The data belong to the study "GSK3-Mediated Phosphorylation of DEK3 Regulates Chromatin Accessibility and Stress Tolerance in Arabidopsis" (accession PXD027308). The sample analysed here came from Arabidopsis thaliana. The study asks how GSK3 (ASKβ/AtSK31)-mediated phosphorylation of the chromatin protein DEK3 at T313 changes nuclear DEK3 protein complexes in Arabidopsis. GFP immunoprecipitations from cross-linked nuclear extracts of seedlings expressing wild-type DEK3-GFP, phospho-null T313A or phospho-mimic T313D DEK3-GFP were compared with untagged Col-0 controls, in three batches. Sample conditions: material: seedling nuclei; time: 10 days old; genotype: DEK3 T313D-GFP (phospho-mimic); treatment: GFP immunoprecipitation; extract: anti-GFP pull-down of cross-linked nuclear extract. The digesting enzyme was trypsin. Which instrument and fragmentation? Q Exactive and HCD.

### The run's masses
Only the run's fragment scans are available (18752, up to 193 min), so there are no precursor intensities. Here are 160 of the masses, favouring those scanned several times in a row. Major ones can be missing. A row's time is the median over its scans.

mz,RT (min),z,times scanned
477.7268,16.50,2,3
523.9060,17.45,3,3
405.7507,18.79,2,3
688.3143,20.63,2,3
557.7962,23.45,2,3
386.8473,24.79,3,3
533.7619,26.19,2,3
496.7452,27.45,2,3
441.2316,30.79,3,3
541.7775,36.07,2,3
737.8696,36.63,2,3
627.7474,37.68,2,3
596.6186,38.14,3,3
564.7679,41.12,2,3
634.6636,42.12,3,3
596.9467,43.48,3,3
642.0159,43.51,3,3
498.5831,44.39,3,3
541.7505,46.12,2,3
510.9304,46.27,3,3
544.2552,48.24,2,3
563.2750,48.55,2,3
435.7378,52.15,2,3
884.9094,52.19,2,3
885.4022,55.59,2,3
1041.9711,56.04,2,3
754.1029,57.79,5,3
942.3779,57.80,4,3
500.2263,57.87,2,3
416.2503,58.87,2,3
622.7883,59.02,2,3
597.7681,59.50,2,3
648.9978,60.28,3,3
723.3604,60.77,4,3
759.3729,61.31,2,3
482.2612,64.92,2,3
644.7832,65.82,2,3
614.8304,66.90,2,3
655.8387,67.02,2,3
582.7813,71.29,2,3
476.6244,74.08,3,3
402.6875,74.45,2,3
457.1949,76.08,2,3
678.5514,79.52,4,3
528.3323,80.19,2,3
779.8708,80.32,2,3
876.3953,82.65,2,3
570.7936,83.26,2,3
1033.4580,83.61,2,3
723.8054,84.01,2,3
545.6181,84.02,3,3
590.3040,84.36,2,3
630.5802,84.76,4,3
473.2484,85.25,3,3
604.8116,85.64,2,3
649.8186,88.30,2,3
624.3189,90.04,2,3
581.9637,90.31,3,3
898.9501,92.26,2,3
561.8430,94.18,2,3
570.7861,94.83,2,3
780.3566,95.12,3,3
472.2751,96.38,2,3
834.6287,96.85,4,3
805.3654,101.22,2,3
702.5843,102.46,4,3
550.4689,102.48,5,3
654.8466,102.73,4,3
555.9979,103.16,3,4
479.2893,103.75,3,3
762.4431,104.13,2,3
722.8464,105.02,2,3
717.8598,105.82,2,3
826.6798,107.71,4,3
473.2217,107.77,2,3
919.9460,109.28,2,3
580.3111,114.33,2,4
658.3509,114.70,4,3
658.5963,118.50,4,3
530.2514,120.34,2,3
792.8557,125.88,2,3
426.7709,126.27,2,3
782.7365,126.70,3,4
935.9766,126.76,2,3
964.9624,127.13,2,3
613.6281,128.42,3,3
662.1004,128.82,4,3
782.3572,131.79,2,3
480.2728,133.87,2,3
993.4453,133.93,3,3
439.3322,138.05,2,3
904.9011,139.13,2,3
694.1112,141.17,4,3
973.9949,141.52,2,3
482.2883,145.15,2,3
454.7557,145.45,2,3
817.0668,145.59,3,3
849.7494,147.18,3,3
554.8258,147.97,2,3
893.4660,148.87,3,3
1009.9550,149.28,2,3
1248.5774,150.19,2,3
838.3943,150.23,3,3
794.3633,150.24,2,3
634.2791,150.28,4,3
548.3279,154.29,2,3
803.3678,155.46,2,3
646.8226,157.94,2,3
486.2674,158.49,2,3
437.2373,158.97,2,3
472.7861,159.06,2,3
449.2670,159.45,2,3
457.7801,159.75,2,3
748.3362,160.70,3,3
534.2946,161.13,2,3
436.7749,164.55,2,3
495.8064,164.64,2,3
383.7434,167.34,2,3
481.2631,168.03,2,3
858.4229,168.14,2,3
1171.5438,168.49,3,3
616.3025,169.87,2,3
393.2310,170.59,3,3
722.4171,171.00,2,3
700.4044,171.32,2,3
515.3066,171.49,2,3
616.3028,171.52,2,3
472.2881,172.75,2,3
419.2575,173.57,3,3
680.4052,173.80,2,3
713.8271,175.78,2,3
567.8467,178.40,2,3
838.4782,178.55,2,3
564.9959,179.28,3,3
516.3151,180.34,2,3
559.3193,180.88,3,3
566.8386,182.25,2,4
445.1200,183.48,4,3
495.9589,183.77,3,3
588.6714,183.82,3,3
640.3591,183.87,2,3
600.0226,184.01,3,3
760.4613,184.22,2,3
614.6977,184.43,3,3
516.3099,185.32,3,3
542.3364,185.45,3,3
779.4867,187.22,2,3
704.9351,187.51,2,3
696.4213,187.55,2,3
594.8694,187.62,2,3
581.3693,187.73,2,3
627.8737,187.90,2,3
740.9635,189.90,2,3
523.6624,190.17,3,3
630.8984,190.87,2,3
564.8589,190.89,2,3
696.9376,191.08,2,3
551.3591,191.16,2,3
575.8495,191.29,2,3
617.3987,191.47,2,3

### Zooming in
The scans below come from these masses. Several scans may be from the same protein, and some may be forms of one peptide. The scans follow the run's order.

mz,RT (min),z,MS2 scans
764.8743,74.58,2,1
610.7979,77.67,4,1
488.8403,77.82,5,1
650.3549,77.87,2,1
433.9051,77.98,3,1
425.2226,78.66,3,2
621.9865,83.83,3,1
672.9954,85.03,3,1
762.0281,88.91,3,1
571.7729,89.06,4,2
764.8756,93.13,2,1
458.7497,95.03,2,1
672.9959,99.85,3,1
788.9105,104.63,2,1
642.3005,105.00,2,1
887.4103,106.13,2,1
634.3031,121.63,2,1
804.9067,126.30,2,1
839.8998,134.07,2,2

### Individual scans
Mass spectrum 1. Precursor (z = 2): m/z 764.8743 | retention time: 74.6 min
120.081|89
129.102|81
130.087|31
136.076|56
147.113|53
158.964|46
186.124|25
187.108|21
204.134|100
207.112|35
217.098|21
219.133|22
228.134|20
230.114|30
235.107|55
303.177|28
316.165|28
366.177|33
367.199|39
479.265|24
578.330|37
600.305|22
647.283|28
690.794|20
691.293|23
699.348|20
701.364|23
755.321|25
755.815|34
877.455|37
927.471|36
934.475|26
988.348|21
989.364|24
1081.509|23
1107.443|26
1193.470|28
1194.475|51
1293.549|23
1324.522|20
Candidates, best first:
1) LDHLVNNAGM(ox)TQIS (good)
Source protein: 11-beta-hydroxysteroid dehydrogenase 1A (HSD1, P0DKC5)
Assigned peaks:
120.081|89 unknown
129.102|81 unknown
130.087|31 unknown
136.076|56 unknown
147.113|53 unknown
158.964|46 unknown
186.124|25 unknown
187.108|21 unknown
204.134|100 unknown
207.112|35 unknown
217.098|21 unknown
219.133|22 y2+
228.134|20 unknown
230.114|30 unknown
235.107|55 unknown
303.177|28 unknown
316.165|28 unknown
366.177|33 b3+
367.199|39 unknown
479.265|24 b4+
578.330|37 b5+
600.305|22 unknown
647.283|28 unknown
690.794|20 unknown
691.293|23 unknown
699.348|20 unknown
701.364|23 unknown
755.321|25 unknown
755.815|34 unknown
877.455|37 b8+
927.471|36 unknown
934.475|26 b9+
988.348|21 unknown
989.364|24 unknown
1081.509|23 b10+
1107.443|26 unknown
1193.470|28 unknown
1194.475|51 unknown
1293.549|23 unknown
1324.522|20 unknown

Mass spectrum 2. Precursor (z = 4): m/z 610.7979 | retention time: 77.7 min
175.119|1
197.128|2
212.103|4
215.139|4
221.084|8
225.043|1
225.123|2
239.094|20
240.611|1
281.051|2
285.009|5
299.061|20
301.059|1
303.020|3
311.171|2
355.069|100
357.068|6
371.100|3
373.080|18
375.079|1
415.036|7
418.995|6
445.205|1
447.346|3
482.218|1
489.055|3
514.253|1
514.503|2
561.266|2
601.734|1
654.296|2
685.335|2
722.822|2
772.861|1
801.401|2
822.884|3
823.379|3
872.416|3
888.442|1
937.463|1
Candidates, best first:
1) ELGSPNVVTVHADVSKPDDC[+45.9877]RR (good)
Source protein: 11-beta-hydroxysteroid dehydrogenase 1A (HSD1, P0DKC5)
Assigned peaks:
175.119|1 y1+
197.128|2 unknown
212.103|4 unknown
215.139|4 a2+
221.084|8 unknown
225.043|1 unknown
225.123|2 b2-H2O+
239.094|20 unknown
240.611|1 y3++
281.051|2 unknown
285.009|5 unknown
299.061|20 unknown
301.059|1 unknown
303.020|3 unknown
311.171|2 unknown
355.069|100 unknown
357.068|6 unknown
371.100|3 unknown
373.080|18 unknown
375.079|1 unknown
415.036|7 unknown
418.995|6 unknown
445.205|1 unknown
447.346|3 unknown
482.218|1 y12+++
489.055|3 unknown
514.253|1 unknown
514.503|2 unknown
561.266|2 y9++
601.734|1 unknown
654.296|2 y11++
685.335|2 y18+++
722.822|2 y12++
772.861|1 unknown
801.401|2 unknown
822.884|3 y14++
823.379|3 y14++ iso1
872.416|3 y15++
888.442|1 unknown
937.463|1 unknown

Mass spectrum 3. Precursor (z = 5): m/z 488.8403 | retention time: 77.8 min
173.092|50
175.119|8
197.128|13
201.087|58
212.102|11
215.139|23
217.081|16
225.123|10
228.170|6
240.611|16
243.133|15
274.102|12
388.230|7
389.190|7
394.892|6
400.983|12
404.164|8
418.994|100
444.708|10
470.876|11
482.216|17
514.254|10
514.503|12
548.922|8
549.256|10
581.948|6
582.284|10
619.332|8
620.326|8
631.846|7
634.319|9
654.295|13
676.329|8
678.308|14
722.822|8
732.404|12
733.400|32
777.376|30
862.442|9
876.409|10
The same neutral mass as scan 2, in a different charge state and at about the same time. The peaks in common include scan 2's y1+, y3++, y11++, y12++ and y12+++.
Candidates, best first:
1) ELGSPNVVTVHADVSKPDDC[+45.9877]RR (good)
Source protein: 11-beta-hydroxysteroid dehydrogenase 1A (HSD1, P0DKC5)
Assigned peaks:
173.092|50 unknown
175.119|8 y1+
197.128|13 unknown
201.087|58 unknown
212.102|11 unknown
215.139|23 a2+
217.081|16 unknown
225.123|10 b2-H2O+
228.170|6 unknown
240.611|16 y3++
243.133|15 b2+
274.102|12 unknown
388.230|7 unknown
389.190|7 unknown
394.892|6 unknown
400.983|12 unknown
404.164|8 y6++
418.994|100 unknown
444.708|10 unknown
470.876|11 unknown
482.216|17 y12+++
514.254|10 unknown
514.503|12 unknown
548.922|8 y14+++
549.256|10 y14+++ iso1
581.948|6 y15+++
582.284|10 y15+++ iso1
619.332|8 unknown
620.326|8 unknown
631.846|7 unknown
634.319|9 unknown
654.295|13 y11++
676.329|8 unknown
678.308|14 unknown
722.822|8 y12++
732.404|12 unknown
733.400|32 unknown
777.376|30 unknown
862.442|9 unknown
876.409|10 unknown

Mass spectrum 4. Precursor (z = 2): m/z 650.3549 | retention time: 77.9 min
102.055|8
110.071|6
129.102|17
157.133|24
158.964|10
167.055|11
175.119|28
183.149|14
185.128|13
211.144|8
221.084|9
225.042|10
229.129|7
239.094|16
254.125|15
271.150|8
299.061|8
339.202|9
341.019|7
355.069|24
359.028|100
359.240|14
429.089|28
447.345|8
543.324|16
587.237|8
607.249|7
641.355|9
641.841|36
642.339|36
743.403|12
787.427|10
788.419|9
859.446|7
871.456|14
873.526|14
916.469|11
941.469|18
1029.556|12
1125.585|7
Candidates, best first:
1) NRLEEVAEIAR (firm)
Source protein: 11-beta-hydroxysteroid dehydrogenase 1A (HSD1, P0DKC5)
Assigned peaks:
102.055|8 imm. E
110.071|6 unknown
129.102|17 unknown
157.133|24 unknown
158.964|10 unknown
167.055|11 unknown
175.119|28 y1+
183.149|14 unknown
185.128|13 unknown
211.144|8 unknown
221.084|9 unknown
225.042|10 unknown
229.129|7 y2-NH3+
239.094|16 unknown
254.125|15 b2-NH3+
271.150|8 b2+
299.061|8 unknown
339.202|9 unknown
341.019|7 unknown
355.069|24 unknown
359.028|100 unknown
359.240|14 y3+
429.089|28 unknown
447.345|8 unknown
543.324|16 unknown
587.237|8 unknown
607.249|7 unknown
641.355|9 parent-H2O++
641.841|36 parent-NH3++
642.339|36 parent-NH3++ iso1
743.403|12 unknown
787.427|10 y7+
788.419|9 unknown
859.446|7 unknown
871.456|14 unknown
873.526|14 unknown
916.469|11 y8+
941.469|18 b8+
1029.556|12 y9+
1125.585|7 b10+

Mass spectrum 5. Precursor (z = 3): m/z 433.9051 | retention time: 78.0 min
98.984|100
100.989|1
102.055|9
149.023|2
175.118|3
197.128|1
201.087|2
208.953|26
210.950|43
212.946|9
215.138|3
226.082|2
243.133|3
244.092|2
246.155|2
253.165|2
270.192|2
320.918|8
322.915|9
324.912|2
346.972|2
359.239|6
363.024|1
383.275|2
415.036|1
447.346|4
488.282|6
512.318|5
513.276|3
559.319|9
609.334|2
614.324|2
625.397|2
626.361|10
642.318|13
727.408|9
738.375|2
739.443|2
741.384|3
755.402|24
Candidates, best first:
1) NRLEEVAEIAR (good)
Source protein: 11-beta-hydroxysteroid dehydrogenase 1A (HSD1, P0DKC5)
Assigned peaks:
98.984|100 unknown
100.989|1 unknown
102.055|9 imm. E
149.023|2 unknown
175.118|3 y1+
197.128|1 unknown
201.087|2 unknown
208.953|26 unknown
210.950|43 unknown
212.946|9 unknown
215.138|3 unknown
226.082|2 unknown
243.133|3 unknown
244.092|2 unknown
246.155|2 y2+
253.165|2 unknown
270.192|2 unknown
320.918|8 unknown
322.915|9 unknown
324.912|2 unknown
346.972|2 unknown
359.239|6 y3+
363.024|1 unknown
383.275|2 unknown
415.036|1 unknown
447.346|4 unknown
488.282|6 y4+
512.318|5 unknown
513.276|3 b4+
559.319|9 y5+
609.334|2 unknown
614.324|2 a5+
625.397|2 unknown
626.361|10 unknown
642.318|13 b5+
727.408|9 unknown
738.375|2 unknown
739.443|2 unknown
741.384|3 b6+
755.402|24 unknown

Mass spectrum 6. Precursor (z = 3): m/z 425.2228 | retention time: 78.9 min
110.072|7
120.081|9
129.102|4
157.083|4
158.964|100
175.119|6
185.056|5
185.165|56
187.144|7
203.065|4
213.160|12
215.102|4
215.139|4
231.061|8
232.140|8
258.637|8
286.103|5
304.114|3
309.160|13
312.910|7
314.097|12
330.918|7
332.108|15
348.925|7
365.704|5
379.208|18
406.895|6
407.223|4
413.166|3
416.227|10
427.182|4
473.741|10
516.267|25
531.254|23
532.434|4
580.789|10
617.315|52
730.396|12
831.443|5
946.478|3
Candidates, best first:
1) IVDDTITHFGR (firm)
Source protein: 11-beta-hydroxysteroid dehydrogenase 1A (HSD1, P0DKC5)
Assigned peaks:
110.072|7 imm. H
120.081|9 imm. F
129.102|4 unknown
157.083|4 unknown
158.964|100 unknown
175.119|6 y1+
185.056|5 unknown
185.165|56 a2+
187.144|7 internal-TI-CO
203.065|4 internal-DD-CO
213.160|12 b2+
215.102|4 internal-VD
215.139|4 internal-TI
231.061|8 internal-DD
232.140|8 y2+
258.637|8 y4++
286.103|5 unknown
304.114|3 unknown
309.160|13 y5++
312.910|7 unknown
314.097|12 internal-DDT-H2O
330.918|7 unknown
332.108|15 internal-DDT
348.925|7 unknown
365.704|5 y6++
379.208|18 y3+
406.895|6 unknown
407.223|4 y7-H2O++
413.166|3 unknown
416.227|10 y7++
427.182|4 unknown
473.741|10 y8++
516.267|25 y4+
531.254|23 y9++
532.434|4 unknown
580.789|10 y10++
617.315|52 y5+
730.396|12 y6+
831.443|5 y7+
946.478|3 y8+

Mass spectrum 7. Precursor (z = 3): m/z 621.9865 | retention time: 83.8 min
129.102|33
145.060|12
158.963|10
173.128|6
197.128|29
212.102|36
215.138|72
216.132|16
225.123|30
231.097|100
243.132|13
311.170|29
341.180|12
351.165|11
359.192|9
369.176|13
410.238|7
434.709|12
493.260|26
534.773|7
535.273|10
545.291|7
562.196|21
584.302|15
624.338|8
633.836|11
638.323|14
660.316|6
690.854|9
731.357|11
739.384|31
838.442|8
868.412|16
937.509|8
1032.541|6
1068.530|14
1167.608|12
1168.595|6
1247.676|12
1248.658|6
Relative to scan 2, the neutral mass is about 576.22 Da lighter. Shifted by that mass, divided by the ion's charge: that scan's y12++ to 434.71 (y8++ here), y14++ to 534.77 (y10++ here), y15++ to 584.30 (y11++ here).
Candidates, best first:
1) ELGSPNVVTVHADVSKPD (firm)
Source protein: 11-beta-hydroxysteroid dehydrogenase 1A (HSD1, P0DKC5)
Assigned peaks:
129.102|33 unknown
145.060|12 internal-GS
158.963|10 unknown
173.128|6 unknown
197.128|29 unknown
212.102|36 internal-PN
215.138|72 a2+
216.132|16 internal-SK
225.123|30 b2-H2O+
231.097|100 y2+
243.132|13 b2+
311.170|29 internal-PNV
341.180|12 y3-H2O+
351.165|11 unknown
359.192|9 y3+
369.176|13 b4-H2O+
410.238|7 internal-PNVV
434.709|12 y8++
493.260|26 unknown
534.773|7 y10++
535.273|10 y10++ iso1
545.291|7 y5+
562.196|21 unknown
584.302|15 y11++
624.338|8 unknown
633.836|11 y12++
638.323|14 unknown
660.316|6 y6+
690.854|9 y13++
731.357|11 y7+
739.384|31 y14++
838.442|8 unknown
868.412|16 y8+
937.509|8 unknown
1032.541|6 unknown
1068.530|14 y10+
1167.608|12 y11+
1168.595|6 unknown
1247.676|12 unknown
1248.658|6 y12-H2O+

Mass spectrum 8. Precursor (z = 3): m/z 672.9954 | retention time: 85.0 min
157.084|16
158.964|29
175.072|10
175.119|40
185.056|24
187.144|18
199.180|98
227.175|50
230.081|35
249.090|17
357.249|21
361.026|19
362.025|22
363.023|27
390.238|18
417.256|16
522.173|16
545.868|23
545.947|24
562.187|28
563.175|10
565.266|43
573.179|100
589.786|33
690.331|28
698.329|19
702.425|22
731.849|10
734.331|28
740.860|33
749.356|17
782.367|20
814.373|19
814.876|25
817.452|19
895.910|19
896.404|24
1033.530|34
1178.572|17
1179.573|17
Candidates, best first:
1) LLYM(ox)TGTGMSEDTALNKR (fair)
2) LLYMTGTGM(ox)SEDTALNKR (speculative)
Source protein: 11-beta-hydroxysteroid dehydrogenase 1A (HSD1, P0DKC5)
Assigned peaks, taking the likeliest candidate:
157.084|16 unknown
158.964|29 unknown
175.072|10 unknown
175.119|40 y1+
185.056|24 unknown
187.144|18 unknown
199.180|98 a2+
227.175|50 b2+
230.081|35 unknown
249.090|17 unknown
357.249|21 unknown
361.026|19 unknown
362.025|22 unknown
363.023|27 unknown
390.238|18 b3+
417.256|16 y3+
522.173|16 unknown
545.868|23 unknown
545.947|24 unknown
562.187|28 unknown
563.175|10 unknown
565.266|43 unknown
573.179|100 unknown
589.786|33 unknown
690.331|28 y13++
698.329|19 unknown
702.425|22 y6+
731.849|10 y14-H2O++
734.331|28 unknown
740.860|33 y14++
749.356|17 unknown
782.367|20 unknown
814.373|19 y15++
814.876|25 y15++ iso1
817.452|19 y7+
895.910|19 y16++
896.404|24 y16++ iso1
1033.530|34 y9+
1178.572|17 unknown
1179.573|17 unknown

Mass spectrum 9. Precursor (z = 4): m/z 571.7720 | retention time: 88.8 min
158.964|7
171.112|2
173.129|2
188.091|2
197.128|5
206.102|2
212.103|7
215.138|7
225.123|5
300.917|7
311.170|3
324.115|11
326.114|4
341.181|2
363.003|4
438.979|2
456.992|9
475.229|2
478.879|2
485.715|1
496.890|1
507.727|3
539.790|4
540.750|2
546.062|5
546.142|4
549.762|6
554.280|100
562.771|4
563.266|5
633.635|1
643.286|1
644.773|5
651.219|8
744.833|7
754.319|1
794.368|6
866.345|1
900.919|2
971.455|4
Relative to scan 2, the neutral mass is about 156.10 Da lighter. Moved by the same mass, divided by the ion's charge: scan 2's y12++ to 644.77 (y11++ here), y14++ to 744.83 (y13++ here), y15++ to 794.37 (y14++ here).
Candidates, best first:
1) ELGSPNVVTVHADVSKPDDC[+45.9877]R (good)
Source protein: 11-beta-hydroxysteroid dehydrogenase 1A (HSD1, P0DKC5)
Assigned peaks:
158.964|7 unknown
171.112|2 unknown
173.129|2 unknown
188.091|2 unknown
197.128|5 unknown
206.102|2 unknown
212.103|7 unknown
215.138|7 a2+
225.123|5 b2-H2O+
300.917|7 unknown
311.170|3 internal-PNV
324.115|11 y2+
326.114|4 y5++
341.181|2 internal-KPD
363.003|4 unknown
438.979|2 unknown
456.992|9 unknown
475.229|2 unknown
478.879|2 unknown
485.715|1 unknown
496.890|1 y13+++
507.727|3 unknown
539.790|4 unknown
540.750|2 unknown
546.062|5 unknown
546.142|4 unknown
549.762|6 unknown
554.280|100 unknown
562.771|4 unknown
563.266|5 unknown
633.635|1 unknown
643.286|1 unknown
644.773|5 y11++
651.219|8 y5+
744.833|7 y13++
754.319|1 unknown
794.368|6 y14++
866.345|1 y7+
900.919|2 y16++
971.455|4 unknown

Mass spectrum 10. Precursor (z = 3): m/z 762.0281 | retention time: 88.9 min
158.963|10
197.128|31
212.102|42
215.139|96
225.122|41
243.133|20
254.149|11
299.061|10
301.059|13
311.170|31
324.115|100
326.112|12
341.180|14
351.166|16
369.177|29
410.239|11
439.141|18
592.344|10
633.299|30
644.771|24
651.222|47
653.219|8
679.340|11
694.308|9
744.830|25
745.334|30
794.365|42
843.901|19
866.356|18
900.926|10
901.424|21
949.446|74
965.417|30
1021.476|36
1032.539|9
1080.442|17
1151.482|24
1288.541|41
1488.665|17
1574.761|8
Same neutral mass as scan 9, at another charge and at about the same time. The peaks in common include scan 9's y2+, y5+, y5++, y7+, y11++, y13++, y14++ and y16++.
Candidates, best first:
1) ELGSPNVVTVHADVSKPDDC[+45.9877]R (good)
Source protein: 11-beta-hydroxysteroid dehydrogenase 1A (HSD1, P0DKC5)
Assigned peaks:
158.963|10 unknown
197.128|31 unknown
212.102|42 internal-PN
215.139|96 a2+
225.122|41 b2-H2O+
243.133|20 b2+
254.149|11 unknown
299.061|10 unknown
301.059|13 unknown
311.170|31 internal-PNV
324.115|100 y2+
326.112|12 y5++
341.180|14 internal-KPD
351.166|16 unknown
369.177|29 b4-H2O+
410.239|11 internal-PNVV
439.141|18 y3+
592.344|10 unknown
633.299|30 unknown
644.771|24 y11++
651.222|47 y5+
653.219|8 unknown
679.340|11 b7-H2O+
694.308|9 y12++
744.830|25 y13++
745.334|30 y13++ iso1
794.365|42 y14++
843.901|19 y15++
866.356|18 y7+
900.926|10 y16++
901.424|21 y16++ iso1
949.446|74 y17++
965.417|30 y8+
1021.476|36 y19++
1032.539|9 unknown
1080.442|17 y9+
1151.482|24 y10+
1288.541|41 y11+
1488.665|17 y13+
1574.761|8 unknown

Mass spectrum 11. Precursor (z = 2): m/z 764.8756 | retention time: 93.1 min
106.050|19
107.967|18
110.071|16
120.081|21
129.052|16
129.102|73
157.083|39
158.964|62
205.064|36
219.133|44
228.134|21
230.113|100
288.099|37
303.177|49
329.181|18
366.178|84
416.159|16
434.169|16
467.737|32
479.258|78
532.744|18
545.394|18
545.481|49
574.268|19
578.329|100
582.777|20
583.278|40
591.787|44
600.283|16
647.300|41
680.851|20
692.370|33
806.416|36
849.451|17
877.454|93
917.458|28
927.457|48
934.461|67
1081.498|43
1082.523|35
Same precursor as scan 1, but 19 min later. Shared peaks include that scan's b3+, b4+, b5+, b8+, b9+, b10+ and y2+.
Candidates, best first:
1) LDHLVNNAGM(ox)TQIS (firm)
Source protein: 11-beta-hydroxysteroid dehydrogenase 1A (HSD1, P0DKC5)
Assigned peaks:
106.050|19 y1+
107.967|18 unknown
110.071|16 imm. H
120.081|21 unknown
129.052|16 unknown
129.102|73 unknown
157.083|39 unknown
158.964|62 unknown
205.064|36 internal-GM(ox)
219.133|44 y2+
228.134|21 unknown
230.113|100 internal-TQ
288.099|37 unknown
303.177|49 unknown
329.181|18 y3-H2O+
366.178|84 b3+
416.159|16 unknown
434.169|16 internal-GM(ox)TQ
467.737|32 b9++
479.258|78 b4+
532.744|18 b10-NH3++
545.394|18 unknown
545.481|49 unknown
574.268|19 unknown
578.329|100 b5+
582.777|20 b11-H2O++
583.278|40 b11-NH3++
591.787|44 b11++
600.283|16 unknown
647.300|41 b12-NH3++
680.851|20 unknown
692.370|33 b6+
806.416|36 b7+
849.451|17 a8+
877.454|93 b8+
917.458|28 b9-NH3+
927.457|48 unknown
934.461|67 b9+
1081.498|43 b10+
1082.523|35 unknown

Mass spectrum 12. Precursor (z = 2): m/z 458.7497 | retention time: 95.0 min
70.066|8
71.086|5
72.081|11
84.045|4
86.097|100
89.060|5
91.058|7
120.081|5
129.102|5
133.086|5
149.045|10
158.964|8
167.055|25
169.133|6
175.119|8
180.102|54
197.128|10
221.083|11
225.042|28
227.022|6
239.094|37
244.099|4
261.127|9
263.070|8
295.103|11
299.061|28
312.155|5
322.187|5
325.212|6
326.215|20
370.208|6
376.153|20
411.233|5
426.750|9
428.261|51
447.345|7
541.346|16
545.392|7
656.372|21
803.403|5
Candidates, best first:
1) IM(ox)DIPGVR (firm)
Source protein: 11-beta-hydroxysteroid dehydrogenase 1A (HSD1, P0DKC5)
Assigned peaks:
70.066|8 imm. P
71.086|5 unknown
72.081|11 imm. V
84.045|4 unknown
86.097|100 imm. L/I
89.060|5 unknown
91.058|7 unknown
120.081|5 unknown
129.102|5 unknown
133.086|5 unknown
149.045|10 unknown
158.964|8 unknown
167.055|25 unknown
169.133|6 unknown
175.119|8 y1+
180.102|54 unknown
197.128|10 b2-CH4SO+
221.083|11 unknown
225.042|28 unknown
227.022|6 unknown
239.094|37 unknown
244.099|4 unknown
261.127|9 b2+
263.070|8 internal-M(ox)D
295.103|11 unknown
299.061|28 unknown
312.155|5 b3-CH4SO+
322.187|5 unknown
325.212|6 unknown
326.215|20 unknown
370.208|6 unknown
376.153|20 b3+
411.233|5 y4-NH3+
426.750|9 parent-CH4SO++
428.261|51 y4+
447.345|7 unknown
541.346|16 y5+
545.392|7 unknown
656.372|21 y6+
803.403|5 y7+

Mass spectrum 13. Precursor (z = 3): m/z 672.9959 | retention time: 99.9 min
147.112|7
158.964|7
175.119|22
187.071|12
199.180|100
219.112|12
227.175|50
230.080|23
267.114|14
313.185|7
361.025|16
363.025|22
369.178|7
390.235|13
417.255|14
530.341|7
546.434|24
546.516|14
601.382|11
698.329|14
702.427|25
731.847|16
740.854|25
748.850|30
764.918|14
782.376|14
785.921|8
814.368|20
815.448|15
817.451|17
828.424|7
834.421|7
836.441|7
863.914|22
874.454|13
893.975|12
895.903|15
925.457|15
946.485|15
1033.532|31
Candidates, best first:
1) LLYMTGTGM(ox)SEDTALNKR (good)
Source protein: 11-beta-hydroxysteroid dehydrogenase 1A (HSD1, P0DKC5)
Assigned peaks:
147.112|7 unknown
158.964|7 unknown
175.119|22 y1+
187.071|12 unknown
199.180|100 a2+
219.112|12 unknown
227.175|50 b2+
230.080|23 unknown
267.114|14 unknown
313.185|7 unknown
361.025|16 unknown
363.025|22 unknown
369.178|7 unknown
390.235|13 b3+
417.255|14 y3+
530.341|7 y4+
546.434|24 unknown
546.516|14 unknown
601.382|11 y5+
698.329|14 y13++
702.427|25 y6+
731.847|16 unknown
740.854|25 unknown
748.850|30 y14++
764.918|14 unknown
782.376|14 y15-CH4SO++
785.921|8 unknown
814.368|20 y15++
815.448|15 unknown
817.451|17 y7+
828.424|7 unknown
834.421|7 unknown
836.441|7 unknown
863.914|22 unknown
874.454|13 unknown
893.975|12 unknown
895.903|15 y16++
925.457|15 unknown
946.485|15 y8+
1033.532|31 y9+

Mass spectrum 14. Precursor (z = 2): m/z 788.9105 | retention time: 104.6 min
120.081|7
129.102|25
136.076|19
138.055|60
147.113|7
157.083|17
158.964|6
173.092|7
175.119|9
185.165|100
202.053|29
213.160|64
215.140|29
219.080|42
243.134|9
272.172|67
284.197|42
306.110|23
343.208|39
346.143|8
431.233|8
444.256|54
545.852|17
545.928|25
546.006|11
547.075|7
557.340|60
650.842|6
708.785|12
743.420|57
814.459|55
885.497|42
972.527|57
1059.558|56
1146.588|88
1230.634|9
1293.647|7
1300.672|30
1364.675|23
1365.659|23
Candidates, best first:
1) IVAM(ox)SSSAAWLTAPR (firm)
Source protein: 11-beta-hydroxysteroid dehydrogenase 1A (HSD1, P0DKC5)
Assigned peaks:
120.081|7 unknown
129.102|25 unknown
136.076|19 unknown
138.055|60 unknown
147.113|7 unknown
157.083|17 unknown
158.964|6 unknown
173.092|7 internal-TA
175.119|9 y1+
185.165|100 a2+
202.053|29 unknown
213.160|64 b2+
215.140|29 internal-LT
219.080|42 internal-AM(ox)
243.134|9 unknown
272.172|67 y2+
284.197|42 b3+
306.110|23 internal-AM(ox)S
343.208|39 y3+
346.143|8 unknown
431.233|8 b4+
444.256|54 y4+
545.852|17 unknown
545.928|25 unknown
546.006|11 unknown
547.075|7 unknown
557.340|60 y5+
650.842|6 unknown
708.785|12 unknown
743.420|57 y6+
814.459|55 y7+
885.497|42 y8+
972.527|57 y9+
1059.558|56 y10+
1146.588|88 y11+
1230.634|9 unknown
1293.647|7 unknown
1300.672|30 y13-CH4SO+
1364.675|23 y13+
1365.659|23 unknown

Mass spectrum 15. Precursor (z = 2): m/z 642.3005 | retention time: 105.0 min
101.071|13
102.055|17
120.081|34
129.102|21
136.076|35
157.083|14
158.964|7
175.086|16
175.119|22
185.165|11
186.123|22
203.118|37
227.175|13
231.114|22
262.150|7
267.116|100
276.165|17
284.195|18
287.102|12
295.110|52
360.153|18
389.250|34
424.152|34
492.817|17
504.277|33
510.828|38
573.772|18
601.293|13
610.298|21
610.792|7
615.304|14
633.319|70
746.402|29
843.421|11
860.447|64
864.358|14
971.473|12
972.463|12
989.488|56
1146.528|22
Candidates, best first:
1) M(ox)FENIEDITR (firm)
Source protein: 11-beta-hydroxysteroid dehydrogenase 1A (HSD1, P0DKC5)
Assigned peaks:
101.071|13 unknown
102.055|17 imm. E
120.081|34 imm. F
129.102|21 unknown
136.076|35 unknown
157.083|14 unknown
158.964|7 unknown
175.086|16 unknown
175.119|22 y1+
185.165|11 unknown
186.123|22 unknown
203.118|37 unknown
227.175|13 unknown
231.114|22 b2-CH4SO+
262.150|7 unknown
267.116|100 a2+
276.165|17 y2+
284.195|18 unknown
287.102|12 unknown
295.110|52 b2+
360.153|18 b3-CH4SO+
389.250|34 y3+
424.152|34 b3+
492.817|17 unknown
504.277|33 y4+
510.828|38 unknown
573.772|18 unknown
601.293|13 unknown
610.298|21 parent-CH4SO++
610.792|7 unknown
615.304|14 y5-H2O+
633.319|70 y5+
746.402|29 y6+
843.421|11 y7-NH3+
860.447|64 y7+
864.358|14 unknown
971.473|12 y8-H2O+
972.463|12 y8-NH3+
989.488|56 y8+
1146.528|22 unknown

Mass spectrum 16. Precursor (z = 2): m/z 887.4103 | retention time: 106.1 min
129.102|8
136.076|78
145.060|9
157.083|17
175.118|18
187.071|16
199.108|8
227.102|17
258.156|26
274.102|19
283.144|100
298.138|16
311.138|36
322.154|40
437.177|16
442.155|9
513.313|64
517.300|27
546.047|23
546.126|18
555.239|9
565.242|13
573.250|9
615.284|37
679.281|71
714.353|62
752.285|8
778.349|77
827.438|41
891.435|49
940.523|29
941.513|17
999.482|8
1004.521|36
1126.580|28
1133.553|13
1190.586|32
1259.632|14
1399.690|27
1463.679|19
Candidates, best first:
1) YFSGEGELIVNQDM(ox)R (firm)
Source protein: 11-beta-hydroxysteroid dehydrogenase 1A (HSD1, P0DKC5)
Assigned peaks:
129.102|8 unknown
136.076|78 imm. Y
145.060|9 internal-SG
157.083|17 unknown
175.118|18 y1+
187.071|16 internal-GE
199.108|8 unknown
227.102|17 unknown
258.156|26 y2-CH4SO+
274.102|19 internal-SGE
283.144|100 a2+
298.138|16 unknown
311.138|36 b2+
322.154|40 y2+
437.177|16 y3+
442.155|9 unknown
513.313|64 unknown
517.300|27 unknown
546.047|23 unknown
546.126|18 unknown
555.239|9 unknown
565.242|13 y4+
573.250|9 unknown
615.284|37 y5-CH4SO+
679.281|71 y5+
714.353|62 y6-CH4SO+
752.285|8 b7-H2O+
778.349|77 y6+
827.438|41 y7-CH4SO+
891.435|49 y7+
940.523|29 y8-CH4SO+
941.513|17 unknown
999.482|8 unknown
1004.521|36 y8+
1126.580|28 y10-CH4SO+
1133.553|13 y9+
1190.586|32 y10+
1259.632|14 unknown
1399.690|27 unknown
1463.679|19 y13+

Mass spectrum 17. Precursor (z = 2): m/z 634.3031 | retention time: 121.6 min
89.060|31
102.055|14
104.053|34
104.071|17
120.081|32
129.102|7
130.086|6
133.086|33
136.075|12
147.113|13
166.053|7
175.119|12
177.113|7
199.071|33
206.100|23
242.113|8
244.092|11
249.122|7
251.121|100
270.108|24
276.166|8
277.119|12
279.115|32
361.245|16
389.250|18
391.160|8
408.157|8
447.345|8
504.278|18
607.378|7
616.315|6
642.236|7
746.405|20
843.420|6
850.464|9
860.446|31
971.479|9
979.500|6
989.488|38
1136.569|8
Compared with scan 15, this peptide measures about 15.99 Da lighter. Recurring here: scan 15's y1+, y2+, y3+, y4+, y6+, y7+ and y8+. Moved by the same mass: scan 15's b2+ to 279.12, b3+ to 408.16.
Candidates, best first:
1) MFENIEDITR (firm)
Source protein: 11-beta-hydroxysteroid dehydrogenase 1A (HSD1, P0DKC5)
Assigned peaks:
89.060|31 unknown
102.055|14 imm. E
104.053|34 imm. M
104.071|17 unknown
120.081|32 imm. F
129.102|7 unknown
130.086|6 unknown
133.086|33 unknown
136.075|12 unknown
147.113|13 unknown
166.053|7 unknown
175.119|12 y1+
177.113|7 unknown
199.071|33 unknown
206.100|23 unknown
242.113|8 unknown
244.092|11 internal-EN
249.122|7 internal-FE-CO
251.121|100 a2+
270.108|24 unknown
276.166|8 y2+
277.119|12 internal-FE
279.115|32 b2+
361.245|16 unknown
389.250|18 y3+
391.160|8 internal-FEN
408.157|8 b3+
447.345|8 unknown
504.278|18 y4+
607.378|7 unknown
616.315|6 unknown
642.236|7 unknown
746.405|20 y6+
843.420|6 y7-NH3+
850.464|9 unknown
860.446|31 y7+
971.479|9 y8-H2O+
979.500|6 unknown
989.488|38 y8+
1136.569|8 unknown

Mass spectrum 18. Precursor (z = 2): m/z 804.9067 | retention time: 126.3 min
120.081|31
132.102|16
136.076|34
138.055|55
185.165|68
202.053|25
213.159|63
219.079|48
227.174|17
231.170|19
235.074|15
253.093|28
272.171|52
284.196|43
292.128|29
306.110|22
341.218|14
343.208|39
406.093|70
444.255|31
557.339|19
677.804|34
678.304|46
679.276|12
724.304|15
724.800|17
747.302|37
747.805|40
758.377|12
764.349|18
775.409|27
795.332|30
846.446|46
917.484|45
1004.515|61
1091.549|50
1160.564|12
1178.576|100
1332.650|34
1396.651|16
Compared with scan 14, the neutral mass is about 31.99 Da heavier. Shared peaks include scan 14's b2+, b3+, y2+, y3+, y4+ and y5+. Shifted by that mass: that scan's y6+ to 775.41, y7+ to 846.45, y8+ to 917.48, y9+ to 1004.52, y10+ to 1091.55.
Candidates, best first:
1) IVAM(ox)SSSAAW(diox)LTAPR (good)
Source protein: 11-beta-hydroxysteroid dehydrogenase 1A (HSD1, P0DKC5)
Assigned peaks:
120.081|31 unknown
132.102|16 unknown
136.076|34 unknown
138.055|55 unknown
185.165|68 a2+
202.053|25 unknown
213.159|63 b2+
219.079|48 internal-AM(ox)
227.174|17 unknown
231.170|19 unknown
235.074|15 internal-M(ox)S
253.093|28 unknown
272.171|52 y2+
284.196|43 b3+
292.128|29 unknown
306.110|22 internal-AM(ox)S
341.218|14 unknown
343.208|39 y3+
406.093|70 unknown
444.255|31 y4+
557.339|19 y5+
677.804|34 unknown
678.304|46 unknown
679.276|12 unknown
724.304|15 unknown
724.800|17 unknown
747.302|37 unknown
747.805|40 unknown
758.377|12 y6-NH3+
764.349|18 unknown
775.409|27 y6+
795.332|30 unknown
846.446|46 y7+
917.484|45 y8+
1004.515|61 y9+
1091.549|50 y10+
1160.564|12 y11-H2O+
1178.576|100 y11+
1332.650|34 y13-CH4SO+
1396.651|16 y13+

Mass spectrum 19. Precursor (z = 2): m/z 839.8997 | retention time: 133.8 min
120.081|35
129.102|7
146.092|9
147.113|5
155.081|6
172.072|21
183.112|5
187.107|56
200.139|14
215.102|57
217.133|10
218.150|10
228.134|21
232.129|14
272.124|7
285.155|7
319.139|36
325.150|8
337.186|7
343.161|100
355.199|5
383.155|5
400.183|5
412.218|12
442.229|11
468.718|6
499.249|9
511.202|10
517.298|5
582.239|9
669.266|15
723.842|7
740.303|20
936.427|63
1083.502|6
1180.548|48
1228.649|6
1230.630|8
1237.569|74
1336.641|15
Candidates, best first:
1) DVQVGPFPVASASGC[+45.9877]AK (good)
Source protein: 11-beta-hydroxysteroid dehydrogenase 1A (HSD1, P0DKC5)
Assigned peaks:
120.081|35 imm. F
129.102|7 y1-H2O+
146.092|9 unknown
147.113|5 y1+
155.081|6 internal-GP
172.072|21 unknown
183.112|5 unknown
187.107|56 a2+
200.139|14 y2-H2O+
215.102|57 b2+
217.133|10 unknown
218.150|10 y2+
228.134|21 internal-VQ
232.129|14 unknown
272.124|7 unknown
285.155|7 internal-QVG
319.139|36 unknown
325.150|8 b3-H2O+
337.186|7 unknown
343.161|100 b3+
355.199|5 internal-PVAS
383.155|5 unknown
400.183|5 unknown
412.218|12 unknown
442.229|11 b4+
468.718|6 y10++
499.249|9 b5+
511.202|10 y5+
517.298|5 unknown
582.239|9 y6+
669.266|15 y7+
723.842|7 y15-H2O++
740.303|20 y8+
936.427|63 y10+
1083.502|6 y11+
1180.548|48 y12+
1228.649|6 unknown
1230.630|8 unknown
1237.569|74 y13+
1336.641|15 y14+

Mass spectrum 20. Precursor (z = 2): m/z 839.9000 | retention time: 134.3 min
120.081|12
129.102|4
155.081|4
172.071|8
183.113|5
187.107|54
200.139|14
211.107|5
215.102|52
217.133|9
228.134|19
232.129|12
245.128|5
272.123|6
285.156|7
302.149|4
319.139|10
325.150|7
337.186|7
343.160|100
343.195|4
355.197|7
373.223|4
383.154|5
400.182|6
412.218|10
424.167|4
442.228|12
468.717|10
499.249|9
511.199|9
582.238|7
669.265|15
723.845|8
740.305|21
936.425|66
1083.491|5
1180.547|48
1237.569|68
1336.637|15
Same precursor as scan 19. The peaks in common include that scan's y7+, y8+, y10+, y10++, y11+, y12+, y13+ and y14+.
Candidates, best first:
1) DVQVGPFPVASASGC[+45.9877]AK (good)
Source protein: 11-beta-hydroxysteroid dehydrogenase 1A (HSD1, P0DKC5)
Assigned peaks:
120.081|12 imm. F
129.102|4 y1-H2O+
155.081|4 internal-GP
172.071|8 unknown
183.113|5 unknown
187.107|54 a2+
200.139|14 y2-H2O+
211.107|5 unknown
215.102|52 b2+
217.133|9 internal-PF-CO
228.134|19 internal-VQ
232.129|12 unknown
245.128|5 internal-PF
272.123|6 unknown
285.156|7 internal-QVG
302.149|4 internal-GPF
319.139|10 unknown
325.150|7 b3-H2O+
337.186|7 unknown
343.160|100 b3+
343.195|4 unknown
355.197|7 internal-PVAS
373.223|4 unknown
383.154|5 unknown
400.182|6 unknown
412.218|10 unknown
424.167|4 y4+
442.228|12 b4+
468.717|10 y10++
499.249|9 b5+
511.199|9 y5+
582.238|7 y6+
669.265|15 y7+
723.845|8 y15-H2O++
740.305|21 y8+
936.425|66 y10+
1083.491|5 y11+
1180.547|48 y12+
1237.569|68 y13+
1336.637|15 y14+

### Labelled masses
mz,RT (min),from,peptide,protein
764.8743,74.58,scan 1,LDHLVNNAGM(ox)TQIS,HSD1
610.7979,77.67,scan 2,ELGSPNVVTVHADVSKPDDC[+45.9877]RR,HSD1
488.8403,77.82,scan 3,ELGSPNVVTVHADVSKPDDC[+45.9877]RR,HSD1
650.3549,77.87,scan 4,NRLEEVAEIAR,HSD1
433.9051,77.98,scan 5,NRLEEVAEIAR,HSD1
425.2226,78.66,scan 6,IVDDTITHFGR,HSD1
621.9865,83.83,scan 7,ELGSPNVVTVHADVSKPD,HSD1
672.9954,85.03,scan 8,LLYM(ox)TGTGMSEDTALNKR (site uncertain),HSD1
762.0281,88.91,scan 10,ELGSPNVVTVHADVSKPDDC[+45.9877]R,HSD1
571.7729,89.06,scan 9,ELGSPNVVTVHADVSKPDDC[+45.9877]R,HSD1
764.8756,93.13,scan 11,LDHLVNNAGM(ox)TQIS,HSD1
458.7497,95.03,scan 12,IM(ox)DIPGVR,HSD1
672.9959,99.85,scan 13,LLYMTGTGM(ox)SEDTALNKR,HSD1
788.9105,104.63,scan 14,IVAM(ox)SSSAAWLTAPR,HSD1
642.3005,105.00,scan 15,M(ox)FENIEDITR,HSD1
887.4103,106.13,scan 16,YFSGEGELIVNQDM(ox)R,HSD1
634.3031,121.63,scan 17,MFENIEDITR,HSD1
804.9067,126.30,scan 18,IVAM(ox)SSSAAW(diox)LTAPR,HSD1
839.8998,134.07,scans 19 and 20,DVQVGPFPVASASGC[+45.9877]AK,HSD1

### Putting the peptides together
- Scans 1, 2, 3, 4, 5, 6, 7, 8, 9, 10, 11, 12, 13, 14, 15, 16, 17, 18, 19 and 20: 12 peptides of 11-beta-hydroxysteroid dehydrogenase 1A (HSD1, P0DKC5). These scans cover residues 82-149, 179-193, 238-269 and 308-333 of its 349 residues.